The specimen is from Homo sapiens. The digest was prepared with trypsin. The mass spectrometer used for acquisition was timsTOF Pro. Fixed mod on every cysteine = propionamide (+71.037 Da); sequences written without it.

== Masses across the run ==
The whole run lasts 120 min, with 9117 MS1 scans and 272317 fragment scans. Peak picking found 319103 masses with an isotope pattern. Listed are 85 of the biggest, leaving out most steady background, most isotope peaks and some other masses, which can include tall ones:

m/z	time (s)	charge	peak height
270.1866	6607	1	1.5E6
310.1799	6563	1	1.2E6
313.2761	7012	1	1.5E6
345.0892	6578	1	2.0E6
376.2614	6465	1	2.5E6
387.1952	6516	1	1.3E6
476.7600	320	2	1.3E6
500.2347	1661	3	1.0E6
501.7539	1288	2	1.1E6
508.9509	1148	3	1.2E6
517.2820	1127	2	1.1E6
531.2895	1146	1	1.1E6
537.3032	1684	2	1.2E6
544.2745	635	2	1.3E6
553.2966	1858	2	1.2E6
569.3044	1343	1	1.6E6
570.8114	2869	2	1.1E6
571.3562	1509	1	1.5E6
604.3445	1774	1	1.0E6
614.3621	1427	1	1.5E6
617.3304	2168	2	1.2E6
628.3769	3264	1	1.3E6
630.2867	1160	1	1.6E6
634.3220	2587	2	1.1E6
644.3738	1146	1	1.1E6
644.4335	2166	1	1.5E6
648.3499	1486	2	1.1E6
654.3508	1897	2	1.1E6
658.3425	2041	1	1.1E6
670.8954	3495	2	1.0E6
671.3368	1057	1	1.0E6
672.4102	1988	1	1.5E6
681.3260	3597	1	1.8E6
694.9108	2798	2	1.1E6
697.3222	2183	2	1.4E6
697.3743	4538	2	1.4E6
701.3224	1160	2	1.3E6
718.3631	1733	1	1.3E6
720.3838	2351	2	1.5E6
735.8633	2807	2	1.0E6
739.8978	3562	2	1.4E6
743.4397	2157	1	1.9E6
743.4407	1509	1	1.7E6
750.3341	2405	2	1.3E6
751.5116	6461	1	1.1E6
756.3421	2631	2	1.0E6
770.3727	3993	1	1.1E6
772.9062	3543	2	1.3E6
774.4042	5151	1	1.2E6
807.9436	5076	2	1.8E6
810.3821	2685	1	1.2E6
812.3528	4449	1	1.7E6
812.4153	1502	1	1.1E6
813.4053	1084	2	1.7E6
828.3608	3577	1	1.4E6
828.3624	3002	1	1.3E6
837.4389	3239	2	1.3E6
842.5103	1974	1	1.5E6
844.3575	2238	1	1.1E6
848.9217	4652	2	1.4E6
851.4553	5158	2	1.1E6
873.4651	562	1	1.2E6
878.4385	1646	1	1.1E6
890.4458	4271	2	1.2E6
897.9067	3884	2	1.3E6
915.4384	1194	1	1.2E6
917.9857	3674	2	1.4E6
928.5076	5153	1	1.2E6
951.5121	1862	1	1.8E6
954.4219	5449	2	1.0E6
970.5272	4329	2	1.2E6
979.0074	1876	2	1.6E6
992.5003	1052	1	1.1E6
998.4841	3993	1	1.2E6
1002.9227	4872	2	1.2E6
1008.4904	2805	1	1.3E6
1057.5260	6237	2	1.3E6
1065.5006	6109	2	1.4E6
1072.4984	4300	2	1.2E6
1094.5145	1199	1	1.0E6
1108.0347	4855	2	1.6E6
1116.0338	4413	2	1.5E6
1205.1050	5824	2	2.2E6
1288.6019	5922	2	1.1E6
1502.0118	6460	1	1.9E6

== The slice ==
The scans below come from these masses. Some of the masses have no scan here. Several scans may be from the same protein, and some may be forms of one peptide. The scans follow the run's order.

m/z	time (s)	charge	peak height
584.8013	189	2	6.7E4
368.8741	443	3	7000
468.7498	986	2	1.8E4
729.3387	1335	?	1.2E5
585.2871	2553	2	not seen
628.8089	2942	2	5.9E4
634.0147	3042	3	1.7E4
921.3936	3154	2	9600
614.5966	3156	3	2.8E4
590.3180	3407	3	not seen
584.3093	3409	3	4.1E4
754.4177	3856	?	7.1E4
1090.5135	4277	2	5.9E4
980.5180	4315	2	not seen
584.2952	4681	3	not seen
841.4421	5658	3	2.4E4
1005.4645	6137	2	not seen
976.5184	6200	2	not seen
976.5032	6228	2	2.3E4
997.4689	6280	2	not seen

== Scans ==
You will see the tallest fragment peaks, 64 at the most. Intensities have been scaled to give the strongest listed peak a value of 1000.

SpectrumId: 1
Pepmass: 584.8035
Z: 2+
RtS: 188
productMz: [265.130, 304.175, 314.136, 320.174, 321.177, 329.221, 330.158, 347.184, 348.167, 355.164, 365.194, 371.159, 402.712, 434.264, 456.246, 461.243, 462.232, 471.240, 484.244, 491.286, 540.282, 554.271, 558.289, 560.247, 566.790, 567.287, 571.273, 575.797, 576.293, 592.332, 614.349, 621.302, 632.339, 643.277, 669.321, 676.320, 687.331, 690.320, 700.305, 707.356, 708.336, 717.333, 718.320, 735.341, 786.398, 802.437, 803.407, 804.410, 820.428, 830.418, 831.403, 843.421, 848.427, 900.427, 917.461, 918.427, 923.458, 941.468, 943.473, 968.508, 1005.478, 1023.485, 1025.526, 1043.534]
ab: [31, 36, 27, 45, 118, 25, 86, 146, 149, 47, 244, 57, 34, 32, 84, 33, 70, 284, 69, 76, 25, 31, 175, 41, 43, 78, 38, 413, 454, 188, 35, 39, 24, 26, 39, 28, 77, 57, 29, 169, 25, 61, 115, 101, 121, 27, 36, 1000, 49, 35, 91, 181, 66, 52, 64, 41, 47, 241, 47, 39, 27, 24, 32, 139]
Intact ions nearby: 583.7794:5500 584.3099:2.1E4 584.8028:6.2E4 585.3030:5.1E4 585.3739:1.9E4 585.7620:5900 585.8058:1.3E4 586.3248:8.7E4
Annotated peaks: {"321.177": "y3 +SSK", "434.264": "y4 +I", "491.286": "y5 +G", "592.332": "y6 +T", "707.356": "y7 +D", "804.410": "y8 +P", "402.712": "y8++", "941.468": "y9 +H", "471.240": "y9++", "365.194": "b3 +QVH", "735.341": "b7", "848.427": "b8 +I", "786.398": "y8-H2O", "923.458": "y9-H2O", "462.232": "y9-H2O++", "347.184": "b3-H2O", "348.167": "b3-NH3", "560.247": "b5-NH3", "717.333": "b7-H2O", "718.320": "b7-NH3", "830.418": "b8-H2O", "831.403": "b8-NH3", "917.461": "b9-H2O", "918.427": "b9-NH3", "1005.478": "b10-NH3", "820.428": "a8", "575.797": "p-H2O++", "576.293": "p-NH3++", "314.136": "internal PDT", "371.159": "internal PDTG", "484.244": "internal PDTGI", "571.273": "internal PDTGIS"}
ID: QVHPDTGISSK, confident
From: Histone H2B type 1-D (H2BC5, P58876) (or a close relative)

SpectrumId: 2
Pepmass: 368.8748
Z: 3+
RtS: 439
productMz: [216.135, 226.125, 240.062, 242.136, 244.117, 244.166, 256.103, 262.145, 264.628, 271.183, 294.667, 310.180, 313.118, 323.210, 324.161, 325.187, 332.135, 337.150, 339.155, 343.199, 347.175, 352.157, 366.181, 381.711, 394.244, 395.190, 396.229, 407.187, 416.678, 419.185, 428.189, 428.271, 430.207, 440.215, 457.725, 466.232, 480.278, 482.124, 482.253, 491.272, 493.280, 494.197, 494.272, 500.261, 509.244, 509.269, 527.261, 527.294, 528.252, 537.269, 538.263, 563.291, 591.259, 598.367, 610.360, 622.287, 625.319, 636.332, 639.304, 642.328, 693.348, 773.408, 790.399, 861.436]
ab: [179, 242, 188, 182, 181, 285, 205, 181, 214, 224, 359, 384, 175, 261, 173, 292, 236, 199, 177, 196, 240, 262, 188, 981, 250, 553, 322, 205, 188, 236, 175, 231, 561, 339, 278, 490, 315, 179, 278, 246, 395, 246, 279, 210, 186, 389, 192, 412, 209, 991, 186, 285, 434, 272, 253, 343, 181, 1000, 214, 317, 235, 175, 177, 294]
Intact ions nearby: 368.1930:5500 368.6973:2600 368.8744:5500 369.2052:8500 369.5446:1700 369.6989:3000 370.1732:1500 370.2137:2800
Annotated peaks: nothing assigned
ID: no reliable match

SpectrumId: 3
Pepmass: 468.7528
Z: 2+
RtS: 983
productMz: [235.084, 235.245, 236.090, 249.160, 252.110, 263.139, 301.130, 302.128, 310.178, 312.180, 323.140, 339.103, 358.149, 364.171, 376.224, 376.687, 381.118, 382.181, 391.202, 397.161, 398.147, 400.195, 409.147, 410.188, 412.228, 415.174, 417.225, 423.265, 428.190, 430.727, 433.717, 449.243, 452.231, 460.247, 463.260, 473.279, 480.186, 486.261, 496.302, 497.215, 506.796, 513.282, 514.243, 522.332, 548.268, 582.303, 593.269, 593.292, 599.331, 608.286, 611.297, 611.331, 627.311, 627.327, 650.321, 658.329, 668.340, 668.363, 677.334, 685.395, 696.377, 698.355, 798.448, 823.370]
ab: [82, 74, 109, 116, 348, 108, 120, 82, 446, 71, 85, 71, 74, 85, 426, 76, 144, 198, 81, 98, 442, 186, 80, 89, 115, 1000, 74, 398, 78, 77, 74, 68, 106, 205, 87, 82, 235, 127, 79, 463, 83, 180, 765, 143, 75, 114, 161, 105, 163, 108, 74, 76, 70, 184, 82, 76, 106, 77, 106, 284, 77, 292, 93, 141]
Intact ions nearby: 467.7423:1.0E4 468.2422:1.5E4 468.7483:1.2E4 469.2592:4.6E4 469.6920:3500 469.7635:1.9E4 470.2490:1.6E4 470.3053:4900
Annotated peaks: {"310.178": "y2 +YK", "423.265": "y3 +L", "522.332": "y4 +V", "685.395": "y5 +Y", "252.110": "b2 +NH", "415.174": "b3 +Y", "514.243": "b4 +V", "627.327": "b5 +L", "668.363": "y5-NH3", "235.084": "b2-NH3", "397.161": "b3-H2O", "398.147": "b3-NH3", "497.215": "b4-NH3", "599.331": "a5", "263.139": "internal YV", "301.130": "internal HY", "376.224": "internal YVL", "513.282": "internal HYVL"}
ID: NHYVLYK, probable
From: 26S proteasome non-ATPase regulatory subunit 3 (PSMD3, O43242)

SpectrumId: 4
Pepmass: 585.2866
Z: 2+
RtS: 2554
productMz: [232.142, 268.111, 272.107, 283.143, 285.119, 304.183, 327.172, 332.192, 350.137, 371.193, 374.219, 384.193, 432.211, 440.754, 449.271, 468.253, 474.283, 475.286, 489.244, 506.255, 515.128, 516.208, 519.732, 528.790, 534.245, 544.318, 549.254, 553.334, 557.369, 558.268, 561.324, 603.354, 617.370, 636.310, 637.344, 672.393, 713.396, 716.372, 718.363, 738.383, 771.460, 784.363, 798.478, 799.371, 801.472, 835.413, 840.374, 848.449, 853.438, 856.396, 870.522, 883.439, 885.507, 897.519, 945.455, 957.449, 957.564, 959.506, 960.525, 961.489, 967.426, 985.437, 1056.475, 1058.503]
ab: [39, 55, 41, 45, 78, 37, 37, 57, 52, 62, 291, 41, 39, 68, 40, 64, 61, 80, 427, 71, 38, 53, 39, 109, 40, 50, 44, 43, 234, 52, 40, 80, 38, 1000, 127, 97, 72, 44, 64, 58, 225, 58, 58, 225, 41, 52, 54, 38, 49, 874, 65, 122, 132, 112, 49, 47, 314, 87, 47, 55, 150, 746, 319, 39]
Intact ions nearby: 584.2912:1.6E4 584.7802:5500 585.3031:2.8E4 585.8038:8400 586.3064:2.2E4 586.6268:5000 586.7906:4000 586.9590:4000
Annotated peaks: {"232.142": "y2 +GR", "374.219": "y4 +AA", "489.244": "y5 +D", "636.310": "y6 +F", "799.371": "y7 +Y", "856.396": "y8 +G", "985.437": "y9 +E", "1056.475": "y10 +A", "371.193": "b4", "967.426": "y9-H2O", "519.732": "y10-H2O++", "350.137": "internal EGY"}
ID: LAEGYFDAAGR, confident
From: Glutathione S-transferase LANCL1 (LANCL1, O43813)

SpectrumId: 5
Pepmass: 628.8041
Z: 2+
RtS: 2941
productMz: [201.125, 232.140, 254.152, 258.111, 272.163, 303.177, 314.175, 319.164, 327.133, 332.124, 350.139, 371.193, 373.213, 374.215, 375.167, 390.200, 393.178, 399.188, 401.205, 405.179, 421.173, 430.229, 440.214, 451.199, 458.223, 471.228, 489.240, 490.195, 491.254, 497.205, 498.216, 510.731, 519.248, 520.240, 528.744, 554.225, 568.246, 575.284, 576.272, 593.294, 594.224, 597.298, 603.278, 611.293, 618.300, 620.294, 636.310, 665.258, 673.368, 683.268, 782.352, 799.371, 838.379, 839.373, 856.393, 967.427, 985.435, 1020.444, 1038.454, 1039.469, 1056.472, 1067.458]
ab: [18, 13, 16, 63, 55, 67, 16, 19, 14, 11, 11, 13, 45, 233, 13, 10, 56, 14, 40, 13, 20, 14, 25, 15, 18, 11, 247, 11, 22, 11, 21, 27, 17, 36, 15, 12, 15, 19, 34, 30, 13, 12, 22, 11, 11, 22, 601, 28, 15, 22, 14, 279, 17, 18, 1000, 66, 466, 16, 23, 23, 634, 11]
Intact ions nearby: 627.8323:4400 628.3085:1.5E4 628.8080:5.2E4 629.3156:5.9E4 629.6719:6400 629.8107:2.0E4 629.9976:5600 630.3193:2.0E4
Relative to scan 4, the neutral mass is about 87.03 Da heavier. Recurring here: that scan's y2, y4, y5, y6, y7, y8, y9 and y10. Moved by the same mass: that scan's b4 to 458.223 (b5 here).
Annotated peaks: {"232.140": "y2 +GR", "303.177": "y3 +A", "374.215": "y4 +A", "489.240": "y5 +D", "636.310": "y6 +F", "799.371": "y7 +Y", "856.393": "y8 +G", "985.435": "y9 +E", "1056.472": "y10 +A", "528.744": "y10++", "201.125": "b2 +SL", "272.163": "b3 +A", "401.205": "b4 +E", "458.223": "b5 +G", "471.228": "y5-H2O", "618.300": "y6-H2O", "782.352": "y7-NH3", "838.379": "y8-H2O", "839.373": "y8-NH3", "967.427": "y9-H2O", "1038.454": "y10-H2O", "576.272": "y11-H2O++", "254.152": "b3-H2O", "440.214": "b5-H2O", "603.278": "b6-H2O", "430.229": "a5", "371.193": "internal LAEG", "405.179": "internal FDAA", "421.173": "internal AEGY", "497.205": "internal EGYF"}
ID: SLAEGYFDAAGR, confident
From: Glutathione S-transferase LANCL1 (LANCL1, O43813)

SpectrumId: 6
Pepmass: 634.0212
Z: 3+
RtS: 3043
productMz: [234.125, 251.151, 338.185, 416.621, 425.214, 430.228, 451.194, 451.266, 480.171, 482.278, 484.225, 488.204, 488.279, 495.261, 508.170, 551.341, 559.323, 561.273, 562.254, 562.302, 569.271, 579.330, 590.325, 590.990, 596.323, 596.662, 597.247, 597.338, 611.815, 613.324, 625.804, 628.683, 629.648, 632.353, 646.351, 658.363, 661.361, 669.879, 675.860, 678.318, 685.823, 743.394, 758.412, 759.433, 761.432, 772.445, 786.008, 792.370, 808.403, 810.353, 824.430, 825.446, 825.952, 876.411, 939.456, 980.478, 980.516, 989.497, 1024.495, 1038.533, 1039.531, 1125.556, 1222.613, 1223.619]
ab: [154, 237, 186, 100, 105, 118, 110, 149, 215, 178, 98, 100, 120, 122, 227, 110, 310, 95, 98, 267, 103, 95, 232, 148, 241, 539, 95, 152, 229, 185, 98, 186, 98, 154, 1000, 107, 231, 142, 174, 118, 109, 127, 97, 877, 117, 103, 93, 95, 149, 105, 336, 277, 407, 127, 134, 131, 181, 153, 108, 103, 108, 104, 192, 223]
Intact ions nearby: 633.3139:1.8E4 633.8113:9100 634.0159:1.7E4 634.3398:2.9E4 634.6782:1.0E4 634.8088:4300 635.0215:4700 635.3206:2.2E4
Annotated peaks: {"562.302": "y4", "661.361": "y5 +V", "824.430": "y6 +Y", "939.456": "y7 +D", "1038.533": "y8 +V", "1125.556": "y9 +S", "1222.613": "y10 +P", "611.815": "y10++", "675.860": "y11++ +K", "825.446": "y14++ +SLV", "596.323": "y15+++ +H", "251.151": "b2 +LH", "338.185": "b3 +S", "451.266": "b4 +L", "669.879": "b12++", "562.254": "internal PSVDY", "825.952": "y14++ M+1", "1039.531": "y8 M+1", "1223.619": "y10 M+1"}
ID: LHSLVKPSVDYVCQLK, confident
From: Glutathione S-transferase LANCL1 (LANCL1, O43813)

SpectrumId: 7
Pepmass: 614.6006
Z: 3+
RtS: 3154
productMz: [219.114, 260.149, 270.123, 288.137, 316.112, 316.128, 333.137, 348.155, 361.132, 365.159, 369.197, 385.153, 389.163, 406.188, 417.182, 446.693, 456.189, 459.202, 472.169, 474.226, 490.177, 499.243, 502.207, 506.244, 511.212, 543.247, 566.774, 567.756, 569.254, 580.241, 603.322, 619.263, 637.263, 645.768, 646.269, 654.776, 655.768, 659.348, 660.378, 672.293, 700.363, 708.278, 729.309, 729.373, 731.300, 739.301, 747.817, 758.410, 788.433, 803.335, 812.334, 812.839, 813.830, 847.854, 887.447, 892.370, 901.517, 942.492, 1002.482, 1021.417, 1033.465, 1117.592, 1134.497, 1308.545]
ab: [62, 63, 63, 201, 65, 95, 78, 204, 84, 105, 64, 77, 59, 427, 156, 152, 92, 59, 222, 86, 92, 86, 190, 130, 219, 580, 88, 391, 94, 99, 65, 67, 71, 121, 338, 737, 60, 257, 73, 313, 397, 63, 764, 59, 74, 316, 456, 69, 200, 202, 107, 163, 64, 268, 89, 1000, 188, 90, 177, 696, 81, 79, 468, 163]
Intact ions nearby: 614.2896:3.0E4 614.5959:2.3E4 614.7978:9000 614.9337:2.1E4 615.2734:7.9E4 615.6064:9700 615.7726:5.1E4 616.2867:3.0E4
Annotated peaks: {"406.188": "y3 +GCR", "543.247": "y4 +H", "672.293": "y5 +E", "729.309": "y6 +G", "365.159": "y6++", "892.370": "y7 +Y", "446.693": "y7++", "1021.417": "y8 +E", "511.212": "y8++", "1134.497": "y9 +L", "567.756": "y9++", "1308.545": "y10 +C", "654.776": "y10++", "747.817": "y11++ +W", "812.334": "y12++ +E", "847.854": "y13++ +A", "219.114": "b2 +FA", "348.155": "b3 +E", "708.278": "b5 +WC", "389.163": "y3-NH3", "502.207": "y8-H2O++", "645.768": "y10-H2O++", "646.269": "y10-NH3++", "739.301": "y11-NH3++", "803.335": "y12-H2O++", "288.137": "internal CL", "316.128": "internal EW", "333.137": "internal WC-CO", "361.132": "internal WC", "417.182": "internal CLE", "472.169": "internal EWC-H2O", "490.177": "internal EWC", "580.241": "internal CLEY", "812.839": "y12++ M+1"}
ID: FAEWCLEYGEHGCR, confident
From: Glutathione S-transferase LANCL1 (LANCL1, O43813)

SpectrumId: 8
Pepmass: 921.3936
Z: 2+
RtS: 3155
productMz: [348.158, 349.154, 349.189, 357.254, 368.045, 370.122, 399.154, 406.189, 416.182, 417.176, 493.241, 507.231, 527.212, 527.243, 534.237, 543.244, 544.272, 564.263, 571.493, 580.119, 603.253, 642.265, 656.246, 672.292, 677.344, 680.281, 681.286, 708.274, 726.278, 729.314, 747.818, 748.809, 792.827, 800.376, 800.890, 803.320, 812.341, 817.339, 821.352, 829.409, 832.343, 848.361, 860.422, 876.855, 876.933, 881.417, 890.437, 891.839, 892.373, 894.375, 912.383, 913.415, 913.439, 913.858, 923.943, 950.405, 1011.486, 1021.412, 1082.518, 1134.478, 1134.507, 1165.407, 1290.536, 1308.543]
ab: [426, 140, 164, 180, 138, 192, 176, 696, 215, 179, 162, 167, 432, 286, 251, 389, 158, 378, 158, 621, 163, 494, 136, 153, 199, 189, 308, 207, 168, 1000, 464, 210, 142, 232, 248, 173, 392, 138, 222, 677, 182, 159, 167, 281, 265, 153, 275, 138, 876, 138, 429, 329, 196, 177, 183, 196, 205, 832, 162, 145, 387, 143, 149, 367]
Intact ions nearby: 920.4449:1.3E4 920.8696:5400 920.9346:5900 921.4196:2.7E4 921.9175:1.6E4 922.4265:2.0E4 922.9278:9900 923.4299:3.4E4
The same neutral mass as scan 7, at another charge and at about the same time. Shared peaks include that scan's y5, y6, y7, y8, y9, y10, y11++ and y12++.
Annotated peaks: {"406.189": "y3 +GCR", "543.244": "y4 +H", "672.292": "y5 +E", "729.314": "y6 +G", "892.373": "y7 +Y", "1021.412": "y8 +E", "1134.507": "y9 +L", "1308.543": "y10 +C", "747.818": "y11++ +W", "812.341": "y12++ +E", "348.158": "b3 +FAE", "534.237": "b4 +W", "708.274": "b5 +C", "821.352": "b6 +L", "950.405": "b7 +E", "1290.536": "y10-H2O", "803.320": "y12-H2O++", "912.383": "p-H2O++"}
ID: FAEWCLEYGEHGCR, confident
From: Glutathione S-transferase LANCL1 (LANCL1, O43813)

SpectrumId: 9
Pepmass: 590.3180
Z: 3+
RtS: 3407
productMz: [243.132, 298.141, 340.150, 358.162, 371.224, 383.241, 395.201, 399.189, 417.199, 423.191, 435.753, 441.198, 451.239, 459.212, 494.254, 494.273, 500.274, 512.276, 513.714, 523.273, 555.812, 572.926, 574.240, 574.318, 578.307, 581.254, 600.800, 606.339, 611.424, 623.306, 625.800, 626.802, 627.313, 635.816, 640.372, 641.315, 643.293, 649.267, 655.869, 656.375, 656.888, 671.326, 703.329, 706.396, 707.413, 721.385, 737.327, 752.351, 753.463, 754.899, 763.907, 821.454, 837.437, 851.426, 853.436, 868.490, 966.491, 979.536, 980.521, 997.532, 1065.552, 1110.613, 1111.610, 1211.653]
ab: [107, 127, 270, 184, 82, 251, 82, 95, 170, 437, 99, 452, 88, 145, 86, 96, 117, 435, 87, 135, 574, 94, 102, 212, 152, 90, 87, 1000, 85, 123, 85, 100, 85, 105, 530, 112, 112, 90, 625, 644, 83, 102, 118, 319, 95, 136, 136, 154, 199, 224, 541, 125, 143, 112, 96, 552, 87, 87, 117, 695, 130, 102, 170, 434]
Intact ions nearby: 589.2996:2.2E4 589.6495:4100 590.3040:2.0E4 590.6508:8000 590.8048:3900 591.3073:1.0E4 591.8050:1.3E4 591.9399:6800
Annotated peaks: {"383.241": "y3 +HVK", "512.276": "y4 +E", "640.372": "y5 +K", "753.463": "y6 +I", "868.490": "y7 +D", "997.532": "y8 +E", "1110.613": "y9 +L", "555.812": "y9++", "1211.653": "y10 +T", "606.339": "y10++", "655.869": "y11++ +V", "706.396": "y12++ +T", "763.907": "y13++ +D", "243.132": "b2 +EL", "358.162": "b3 +D", "459.212": "b4 +T", "494.273": "y4-H2O", "979.536": "y8-H2O", "980.521": "y8-NH3", "754.899": "y13-H2O++", "340.150": "b3-H2O", "441.198": "b4-H2O", "641.315": "b6-H2O", "395.201": "internal KEH", "417.199": "internal DTVT", "656.375": "y11++ M+1"}
ID: ELDTVTLEDIKEHVK, confident
From: 26S proteasome non-ATPase regulatory subunit 3 (PSMD3, O43242)

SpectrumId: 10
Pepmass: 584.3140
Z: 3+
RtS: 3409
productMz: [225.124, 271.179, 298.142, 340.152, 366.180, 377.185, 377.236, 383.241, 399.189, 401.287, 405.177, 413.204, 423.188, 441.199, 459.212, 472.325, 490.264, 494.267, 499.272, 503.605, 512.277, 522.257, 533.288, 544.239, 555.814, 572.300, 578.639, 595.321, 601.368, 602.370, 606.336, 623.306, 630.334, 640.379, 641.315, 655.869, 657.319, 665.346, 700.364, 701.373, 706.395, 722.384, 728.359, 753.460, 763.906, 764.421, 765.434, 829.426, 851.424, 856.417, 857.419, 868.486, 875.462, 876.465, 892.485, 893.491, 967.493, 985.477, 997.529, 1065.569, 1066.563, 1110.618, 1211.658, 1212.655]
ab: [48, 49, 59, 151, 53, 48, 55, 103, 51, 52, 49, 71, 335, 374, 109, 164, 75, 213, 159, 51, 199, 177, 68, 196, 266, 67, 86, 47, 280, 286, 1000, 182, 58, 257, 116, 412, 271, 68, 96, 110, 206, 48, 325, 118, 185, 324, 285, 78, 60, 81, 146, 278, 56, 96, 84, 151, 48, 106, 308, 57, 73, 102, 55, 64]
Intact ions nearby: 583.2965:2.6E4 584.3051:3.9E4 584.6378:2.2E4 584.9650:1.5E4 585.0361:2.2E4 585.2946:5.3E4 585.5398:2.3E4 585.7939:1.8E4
Compared with scan 9, the neutral mass is about 18.01 Da lighter. The peaks in common include that scan's y8, y9, y9++, y10, y10++, y11++, y12++ and y13++. Moved by the same mass: scan 9's b2 to 225.124, b3 to 340.152, b4 to 441.199.
Annotated peaks: {"383.241": "y3 +HVK", "512.277": "y4 +E", "640.379": "y5 +K", "753.460": "y6 +I", "377.236": "y6++", "868.486": "y7 +D", "997.529": "y8 +E", "499.272": "y8++", "1110.618": "y9 +L", "555.814": "y9++", "1211.658": "y10 +T", "606.336": "y10++", "655.869": "y11++ +V", "706.395": "y12++ +T", "763.906": "y13++ +D", "225.124": "b2 +(-18.01)-EL", "340.152": "b3 +D", "441.199": "b4 +T", "641.315": "b6 +VT", "494.267": "y4-H2O", "490.264": "y8-H2O++", "423.188": "b4-H2O", "522.257": "b5-H2O", "623.306": "b6-H2O", "413.204": "a4", "578.639": "p-NH3+++", "366.180": "internal EHV", "459.212": "internal TLED", "1212.655": "y10 M+1"}
ID: (-18.01)-ELDTVTLEDIKEHVK, likely
From: 26S proteasome non-ATPase regulatory subunit 3 (PSMD3, O43242), if the peptide is right

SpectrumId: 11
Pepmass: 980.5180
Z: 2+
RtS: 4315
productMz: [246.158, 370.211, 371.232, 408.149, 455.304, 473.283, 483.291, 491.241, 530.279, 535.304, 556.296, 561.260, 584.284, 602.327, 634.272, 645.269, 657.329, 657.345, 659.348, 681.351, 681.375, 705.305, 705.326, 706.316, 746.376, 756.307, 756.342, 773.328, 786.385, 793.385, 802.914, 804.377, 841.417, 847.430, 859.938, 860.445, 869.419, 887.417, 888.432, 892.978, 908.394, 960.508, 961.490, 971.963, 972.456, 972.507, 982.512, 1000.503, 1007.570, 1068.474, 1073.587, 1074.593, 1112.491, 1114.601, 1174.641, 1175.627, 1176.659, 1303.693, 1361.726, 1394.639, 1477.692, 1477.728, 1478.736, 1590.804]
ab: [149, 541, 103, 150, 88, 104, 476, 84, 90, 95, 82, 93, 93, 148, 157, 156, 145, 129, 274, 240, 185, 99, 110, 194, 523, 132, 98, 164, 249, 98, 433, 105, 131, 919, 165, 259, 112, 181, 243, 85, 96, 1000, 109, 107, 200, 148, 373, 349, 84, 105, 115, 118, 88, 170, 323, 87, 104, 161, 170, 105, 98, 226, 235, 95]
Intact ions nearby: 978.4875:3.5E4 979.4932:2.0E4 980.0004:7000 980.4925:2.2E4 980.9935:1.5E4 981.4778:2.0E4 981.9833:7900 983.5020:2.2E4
Annotated peaks: {"246.158": "y2 +AR", "473.283": "y4 +NL", "602.327": "y5 +E", "659.348": "y6 +G", "746.376": "y7 +S", "847.430": "y8 +T", "960.508": "y9 +L", "1073.587": "y10 +I", "1174.641": "y11 +T", "1303.693": "y12 +E", "1477.728": "y13 +C", "1590.804": "y14 +I", "859.938": "y15++ +Q", "370.211": "b3 +IQQ", "483.291": "b4 +I", "657.345": "b5 +C", "786.385": "b6 +E", "887.417": "b7 +T", "1000.503": "b8 +I", "869.419": "b7-H2O", "982.512": "b8-H2O", "860.445": "y15++ M+1", "1074.593": "y10 M+1", "1478.736": "y13 M+1"}
ID: IQQICETILTSGENLAR, confident
From: Glutathione S-transferase LANCL1 (LANCL1, O43813)

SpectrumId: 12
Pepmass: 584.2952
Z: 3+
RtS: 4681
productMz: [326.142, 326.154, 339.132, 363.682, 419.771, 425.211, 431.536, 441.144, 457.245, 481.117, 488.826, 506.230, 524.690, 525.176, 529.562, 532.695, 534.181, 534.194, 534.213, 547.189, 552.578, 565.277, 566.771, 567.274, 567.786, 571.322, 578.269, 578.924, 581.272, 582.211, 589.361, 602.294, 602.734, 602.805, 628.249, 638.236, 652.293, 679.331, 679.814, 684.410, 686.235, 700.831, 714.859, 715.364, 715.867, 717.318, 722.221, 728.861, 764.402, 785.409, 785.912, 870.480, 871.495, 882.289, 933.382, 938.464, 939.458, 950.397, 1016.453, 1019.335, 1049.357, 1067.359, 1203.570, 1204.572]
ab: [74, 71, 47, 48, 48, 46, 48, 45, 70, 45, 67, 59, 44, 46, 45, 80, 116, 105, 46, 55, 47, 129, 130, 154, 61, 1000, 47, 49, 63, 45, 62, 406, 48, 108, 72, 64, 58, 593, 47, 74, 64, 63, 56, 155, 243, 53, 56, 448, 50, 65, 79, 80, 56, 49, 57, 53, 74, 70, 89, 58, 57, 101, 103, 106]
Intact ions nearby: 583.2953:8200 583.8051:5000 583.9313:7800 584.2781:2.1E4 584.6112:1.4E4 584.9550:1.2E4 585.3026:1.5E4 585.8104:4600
Annotated peaks: {"764.402": "b6", "938.464": "b7 +C", "566.771": "b9++ +HG", "1203.570": "b10 +A", "602.294": "b10++", "679.331": "b12++ +PG", "728.861": "b13++ +V", "785.409": "b14++ +I", "567.274": "b9++ M+1", "785.912": "b14++ M+1", "1204.572": "b10 M+1"}
ID: DLLVHWCHGAPGVIY, confident
From: Glutathione S-transferase LANCL1 (LANCL1, O43813)

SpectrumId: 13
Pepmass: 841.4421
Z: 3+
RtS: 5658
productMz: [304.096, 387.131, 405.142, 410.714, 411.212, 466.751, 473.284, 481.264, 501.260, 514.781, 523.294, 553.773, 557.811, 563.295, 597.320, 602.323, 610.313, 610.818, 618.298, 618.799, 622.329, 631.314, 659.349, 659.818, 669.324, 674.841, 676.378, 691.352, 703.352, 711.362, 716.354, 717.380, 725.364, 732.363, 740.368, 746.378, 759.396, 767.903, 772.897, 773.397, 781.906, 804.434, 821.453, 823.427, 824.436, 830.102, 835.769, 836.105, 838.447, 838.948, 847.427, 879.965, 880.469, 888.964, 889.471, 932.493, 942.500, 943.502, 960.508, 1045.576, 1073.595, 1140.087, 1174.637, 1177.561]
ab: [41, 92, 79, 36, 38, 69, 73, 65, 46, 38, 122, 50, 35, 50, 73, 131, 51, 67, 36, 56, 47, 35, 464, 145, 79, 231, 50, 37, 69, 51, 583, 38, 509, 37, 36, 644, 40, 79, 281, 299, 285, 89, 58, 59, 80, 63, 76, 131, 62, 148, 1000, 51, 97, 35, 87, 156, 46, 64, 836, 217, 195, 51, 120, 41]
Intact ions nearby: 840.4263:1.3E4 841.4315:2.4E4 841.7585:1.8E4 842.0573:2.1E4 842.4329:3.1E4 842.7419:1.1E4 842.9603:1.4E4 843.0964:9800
Against scan 11, this peptide measures about 562.28 Da heavier. Shared peaks include scan 11's y4, y5, y6, y7, y8, y9, y10 and y11. Moved by the same mass: that scan's b3 to 932.493 (b8 here), b4 to 1045.576 (b9 here).
Annotated peaks: {"473.284": "y4", "602.323": "y5 +E", "659.349": "y6 +G", "746.378": "y7 +S", "847.427": "y8 +T", "960.508": "y9 +L", "1073.595": "y10 +I", "1174.637": "y11 +T", "563.295": "b5", "676.378": "b6 +I", "804.434": "b7 +Q", "932.493": "b8 +Q", "466.751": "b8++", "1045.576": "b9 +I", "523.294": "b9++", "610.313": "b10++ +C", "674.841": "b11++ +E", "725.364": "b12++ +T", "781.906": "b13++ +I", "838.447": "b14++ +L", "888.964": "b15++ +T", "942.500": "y9-H2O", "514.781": "b9-NH3++", "716.354": "b12-H2O++", "772.897": "b13-H2O++", "773.397": "b13-NH3++", "879.965": "b15-H2O++", "880.469": "b15-NH3++", "835.769": "p-NH3+++", "304.096": "internal CE", "387.131": "internal CET-H2O", "405.142": "internal CET", "691.352": "internal PQSHIQ", "610.818": "b10++ M+1", "836.105": "p-NH3+++ M+1"}
ID: IPQSHIQQICETILTSGENLAR, confident
From: Glutathione S-transferase LANCL1 (LANCL1, O43813)

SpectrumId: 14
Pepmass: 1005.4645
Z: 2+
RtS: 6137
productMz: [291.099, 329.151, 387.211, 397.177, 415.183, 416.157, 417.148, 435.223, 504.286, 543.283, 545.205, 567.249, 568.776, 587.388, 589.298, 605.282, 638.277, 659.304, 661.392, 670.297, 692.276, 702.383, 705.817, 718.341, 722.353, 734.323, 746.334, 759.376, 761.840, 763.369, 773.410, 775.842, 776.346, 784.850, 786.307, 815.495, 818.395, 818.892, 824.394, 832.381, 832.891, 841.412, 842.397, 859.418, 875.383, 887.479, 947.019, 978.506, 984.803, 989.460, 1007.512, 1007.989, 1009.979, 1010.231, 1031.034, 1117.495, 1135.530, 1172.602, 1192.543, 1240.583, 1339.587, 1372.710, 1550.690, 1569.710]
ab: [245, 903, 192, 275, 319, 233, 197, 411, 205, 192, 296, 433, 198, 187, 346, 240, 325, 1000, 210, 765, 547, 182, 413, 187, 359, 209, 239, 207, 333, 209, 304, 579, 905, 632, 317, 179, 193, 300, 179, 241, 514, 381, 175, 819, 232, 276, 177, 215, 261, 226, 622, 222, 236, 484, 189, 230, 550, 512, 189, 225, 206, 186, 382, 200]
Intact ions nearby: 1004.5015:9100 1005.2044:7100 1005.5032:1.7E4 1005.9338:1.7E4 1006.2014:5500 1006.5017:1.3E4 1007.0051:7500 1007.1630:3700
Annotated peaks: {"329.151": "y2 +YF", "543.283": "y4 +TI", "875.383": "y8", "415.183": "b4", "659.304": "b6 +PF", "746.334": "b7 +S", "859.418": "b8 +L", "1135.530": "b10 +FE", "1192.543": "b11 +G", "1339.587": "b12 +M(+15.99)", "397.177": "b4-H2O", "841.412": "b8-H2O", "1550.690": "b15-H2O", "718.341": "a7", "435.223": "internal GTIY"}
ID: TPDTPFSLFEGM(+15.99)AGTIYF, confident
From: Glutathione S-transferase LANCL1 (LANCL1, O43813)

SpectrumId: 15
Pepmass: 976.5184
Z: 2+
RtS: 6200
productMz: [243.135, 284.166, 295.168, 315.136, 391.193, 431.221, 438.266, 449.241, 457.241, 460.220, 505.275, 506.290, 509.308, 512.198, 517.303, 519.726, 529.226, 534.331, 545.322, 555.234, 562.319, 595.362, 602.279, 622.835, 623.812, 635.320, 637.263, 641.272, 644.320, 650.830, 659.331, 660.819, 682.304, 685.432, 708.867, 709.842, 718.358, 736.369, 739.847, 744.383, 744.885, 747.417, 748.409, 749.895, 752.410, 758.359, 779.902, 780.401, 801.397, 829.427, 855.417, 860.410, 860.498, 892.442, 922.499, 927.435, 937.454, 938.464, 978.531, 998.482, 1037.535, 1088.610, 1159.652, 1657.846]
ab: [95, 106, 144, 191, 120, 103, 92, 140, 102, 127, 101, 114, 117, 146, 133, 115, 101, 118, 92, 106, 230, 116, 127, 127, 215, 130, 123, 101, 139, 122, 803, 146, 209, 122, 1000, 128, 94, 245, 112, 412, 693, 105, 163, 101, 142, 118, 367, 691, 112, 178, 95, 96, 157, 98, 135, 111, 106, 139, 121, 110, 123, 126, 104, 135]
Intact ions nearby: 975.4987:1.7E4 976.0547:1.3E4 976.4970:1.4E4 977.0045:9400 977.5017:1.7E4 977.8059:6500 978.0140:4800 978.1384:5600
Annotated peaks: {"295.168": "y2 +LY", "1159.652": "y12", "449.241": "b4", "562.319": "b5 +L", "736.369": "b6 +C", "1657.846": "b17", "431.221": "b4-H2O", "718.358": "b6-H2O", "534.331": "a5"}
ID: SITFLCGDAGPLAVAAVLY, probable
From: Glutathione S-transferase LANCL1 (LANCL1, O43813)

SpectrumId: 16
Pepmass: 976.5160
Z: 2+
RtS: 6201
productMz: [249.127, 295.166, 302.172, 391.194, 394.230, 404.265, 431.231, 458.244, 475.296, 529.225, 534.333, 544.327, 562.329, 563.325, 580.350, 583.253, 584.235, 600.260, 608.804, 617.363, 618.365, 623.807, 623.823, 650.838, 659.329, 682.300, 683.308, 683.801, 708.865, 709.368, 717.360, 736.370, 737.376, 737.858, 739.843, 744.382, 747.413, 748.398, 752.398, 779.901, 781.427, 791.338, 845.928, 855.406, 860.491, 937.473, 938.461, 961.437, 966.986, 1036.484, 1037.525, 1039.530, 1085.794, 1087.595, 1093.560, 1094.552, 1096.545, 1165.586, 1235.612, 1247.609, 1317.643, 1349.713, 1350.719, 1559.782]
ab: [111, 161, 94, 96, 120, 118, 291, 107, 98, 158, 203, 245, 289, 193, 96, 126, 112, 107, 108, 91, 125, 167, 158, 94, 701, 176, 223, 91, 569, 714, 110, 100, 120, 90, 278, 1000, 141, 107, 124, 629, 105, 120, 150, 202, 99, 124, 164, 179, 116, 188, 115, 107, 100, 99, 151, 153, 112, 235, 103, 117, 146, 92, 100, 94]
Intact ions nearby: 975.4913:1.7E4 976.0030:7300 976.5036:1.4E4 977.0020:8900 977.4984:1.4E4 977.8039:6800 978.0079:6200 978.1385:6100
Same precursor as scan 15 and at about the same time. Recurring here: that scan's b5, b6 and y2.
Annotated peaks: {"295.166": "y2 +LY", "394.230": "y3 +V", "302.172": "b3 +SIT", "562.329": "b5 +FL", "736.370": "b6 +C", "1036.484": "b10", "1317.643": "b13 +PLA", "431.231": "b4-H2O", "961.437": "b9-H2O", "534.333": "a5"}
ID: SITFLCGDAGPLAVAAVLY, probable
From: Glutathione S-transferase LANCL1 (LANCL1, O43813)

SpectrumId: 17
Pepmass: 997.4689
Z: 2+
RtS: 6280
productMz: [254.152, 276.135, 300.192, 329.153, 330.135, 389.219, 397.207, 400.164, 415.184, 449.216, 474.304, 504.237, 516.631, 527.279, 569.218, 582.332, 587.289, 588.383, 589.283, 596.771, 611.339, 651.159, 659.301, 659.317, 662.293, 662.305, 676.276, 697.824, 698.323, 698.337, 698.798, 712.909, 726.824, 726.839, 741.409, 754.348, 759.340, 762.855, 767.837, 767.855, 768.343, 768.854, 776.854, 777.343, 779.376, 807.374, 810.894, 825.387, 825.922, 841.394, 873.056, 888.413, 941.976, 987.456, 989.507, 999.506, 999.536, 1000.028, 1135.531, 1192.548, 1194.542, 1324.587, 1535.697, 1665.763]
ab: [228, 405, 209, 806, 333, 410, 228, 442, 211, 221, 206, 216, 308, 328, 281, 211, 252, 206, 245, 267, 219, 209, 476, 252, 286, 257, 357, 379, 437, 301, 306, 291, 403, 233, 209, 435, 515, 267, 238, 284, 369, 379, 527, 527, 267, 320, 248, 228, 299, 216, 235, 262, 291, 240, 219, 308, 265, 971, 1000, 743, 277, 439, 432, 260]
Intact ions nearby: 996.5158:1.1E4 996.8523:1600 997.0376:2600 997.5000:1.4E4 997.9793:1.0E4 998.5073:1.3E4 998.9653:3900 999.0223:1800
Compared with scan 14, this peptide measures about 15.99 Da lighter. Shared peaks include scan 14's b4, b6, b10, b11 and y2.
Annotated peaks: {"329.153": "y2 +YF", "415.184": "b4", "659.301": "b6 +PF", "1135.531": "b10", "1192.548": "b11 +G", "1665.763": "b16", "841.394": "b8-H2O"}
ID: TPDTPFSLFEGMAGTIYF, likely
From: Glutathione S-transferase LANCL1 (LANCL1, O43813), if the peptide is right

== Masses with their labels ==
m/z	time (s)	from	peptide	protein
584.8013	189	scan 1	QVHPDTGISSK	H2BC5 (or a close relative)
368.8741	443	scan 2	no label	-
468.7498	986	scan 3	NHYVLYK	PSMD3
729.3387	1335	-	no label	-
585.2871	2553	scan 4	LAEGYFDAAGR	LANCL1
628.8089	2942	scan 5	SLAEGYFDAAGR	LANCL1
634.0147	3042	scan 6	LHSLVKPSVDYVCQLK	LANCL1
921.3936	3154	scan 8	FAEWCLEYGEHGCR	LANCL1
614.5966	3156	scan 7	FAEWCLEYGEHGCR	LANCL1
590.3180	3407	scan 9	ELDTVTLEDIKEHVK	PSMD3
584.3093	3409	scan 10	(-18.01)-ELDTVTLEDIKEHVK (uncertain)	PSMD3, if the peptide is right
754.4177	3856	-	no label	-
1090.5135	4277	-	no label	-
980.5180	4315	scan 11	IQQICETILTSGENLAR	LANCL1
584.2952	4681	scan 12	DLLVHWCHGAPGVIY	LANCL1
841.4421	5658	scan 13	IPQSHIQQICETILTSGENLAR	LANCL1
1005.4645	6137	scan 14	TPDTPFSLFEGM(+15.99)AGTIYF	LANCL1
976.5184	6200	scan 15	SITFLCGDAGPLAVAAVLY	LANCL1
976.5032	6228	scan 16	SITFLCGDAGPLAVAAVLY	LANCL1
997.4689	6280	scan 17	TPDTPFSLFEGMAGTIYF (uncertain)	LANCL1, if the peptide is right

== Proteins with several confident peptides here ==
- Scans 3 and 9: 2 peptides of 26S proteasome non-ATPase regulatory subunit 3 (PSMD3, O43242). These scans cover residues 66-80 and 109-115 of its 534 residues. Scan 10 may belong here too.
- Scans 4, 5, 6, 7, 8, 11, 12, 13, 14, 15 and 16: 9 peptides of Glutathione S-transferase LANCL1 (LANCL1, O43813). These scans cover residues 16-27, 103-121, 174-195, 240-255, 270-284 and 351-382 of its 399 residues. Scan 17 may belong here too.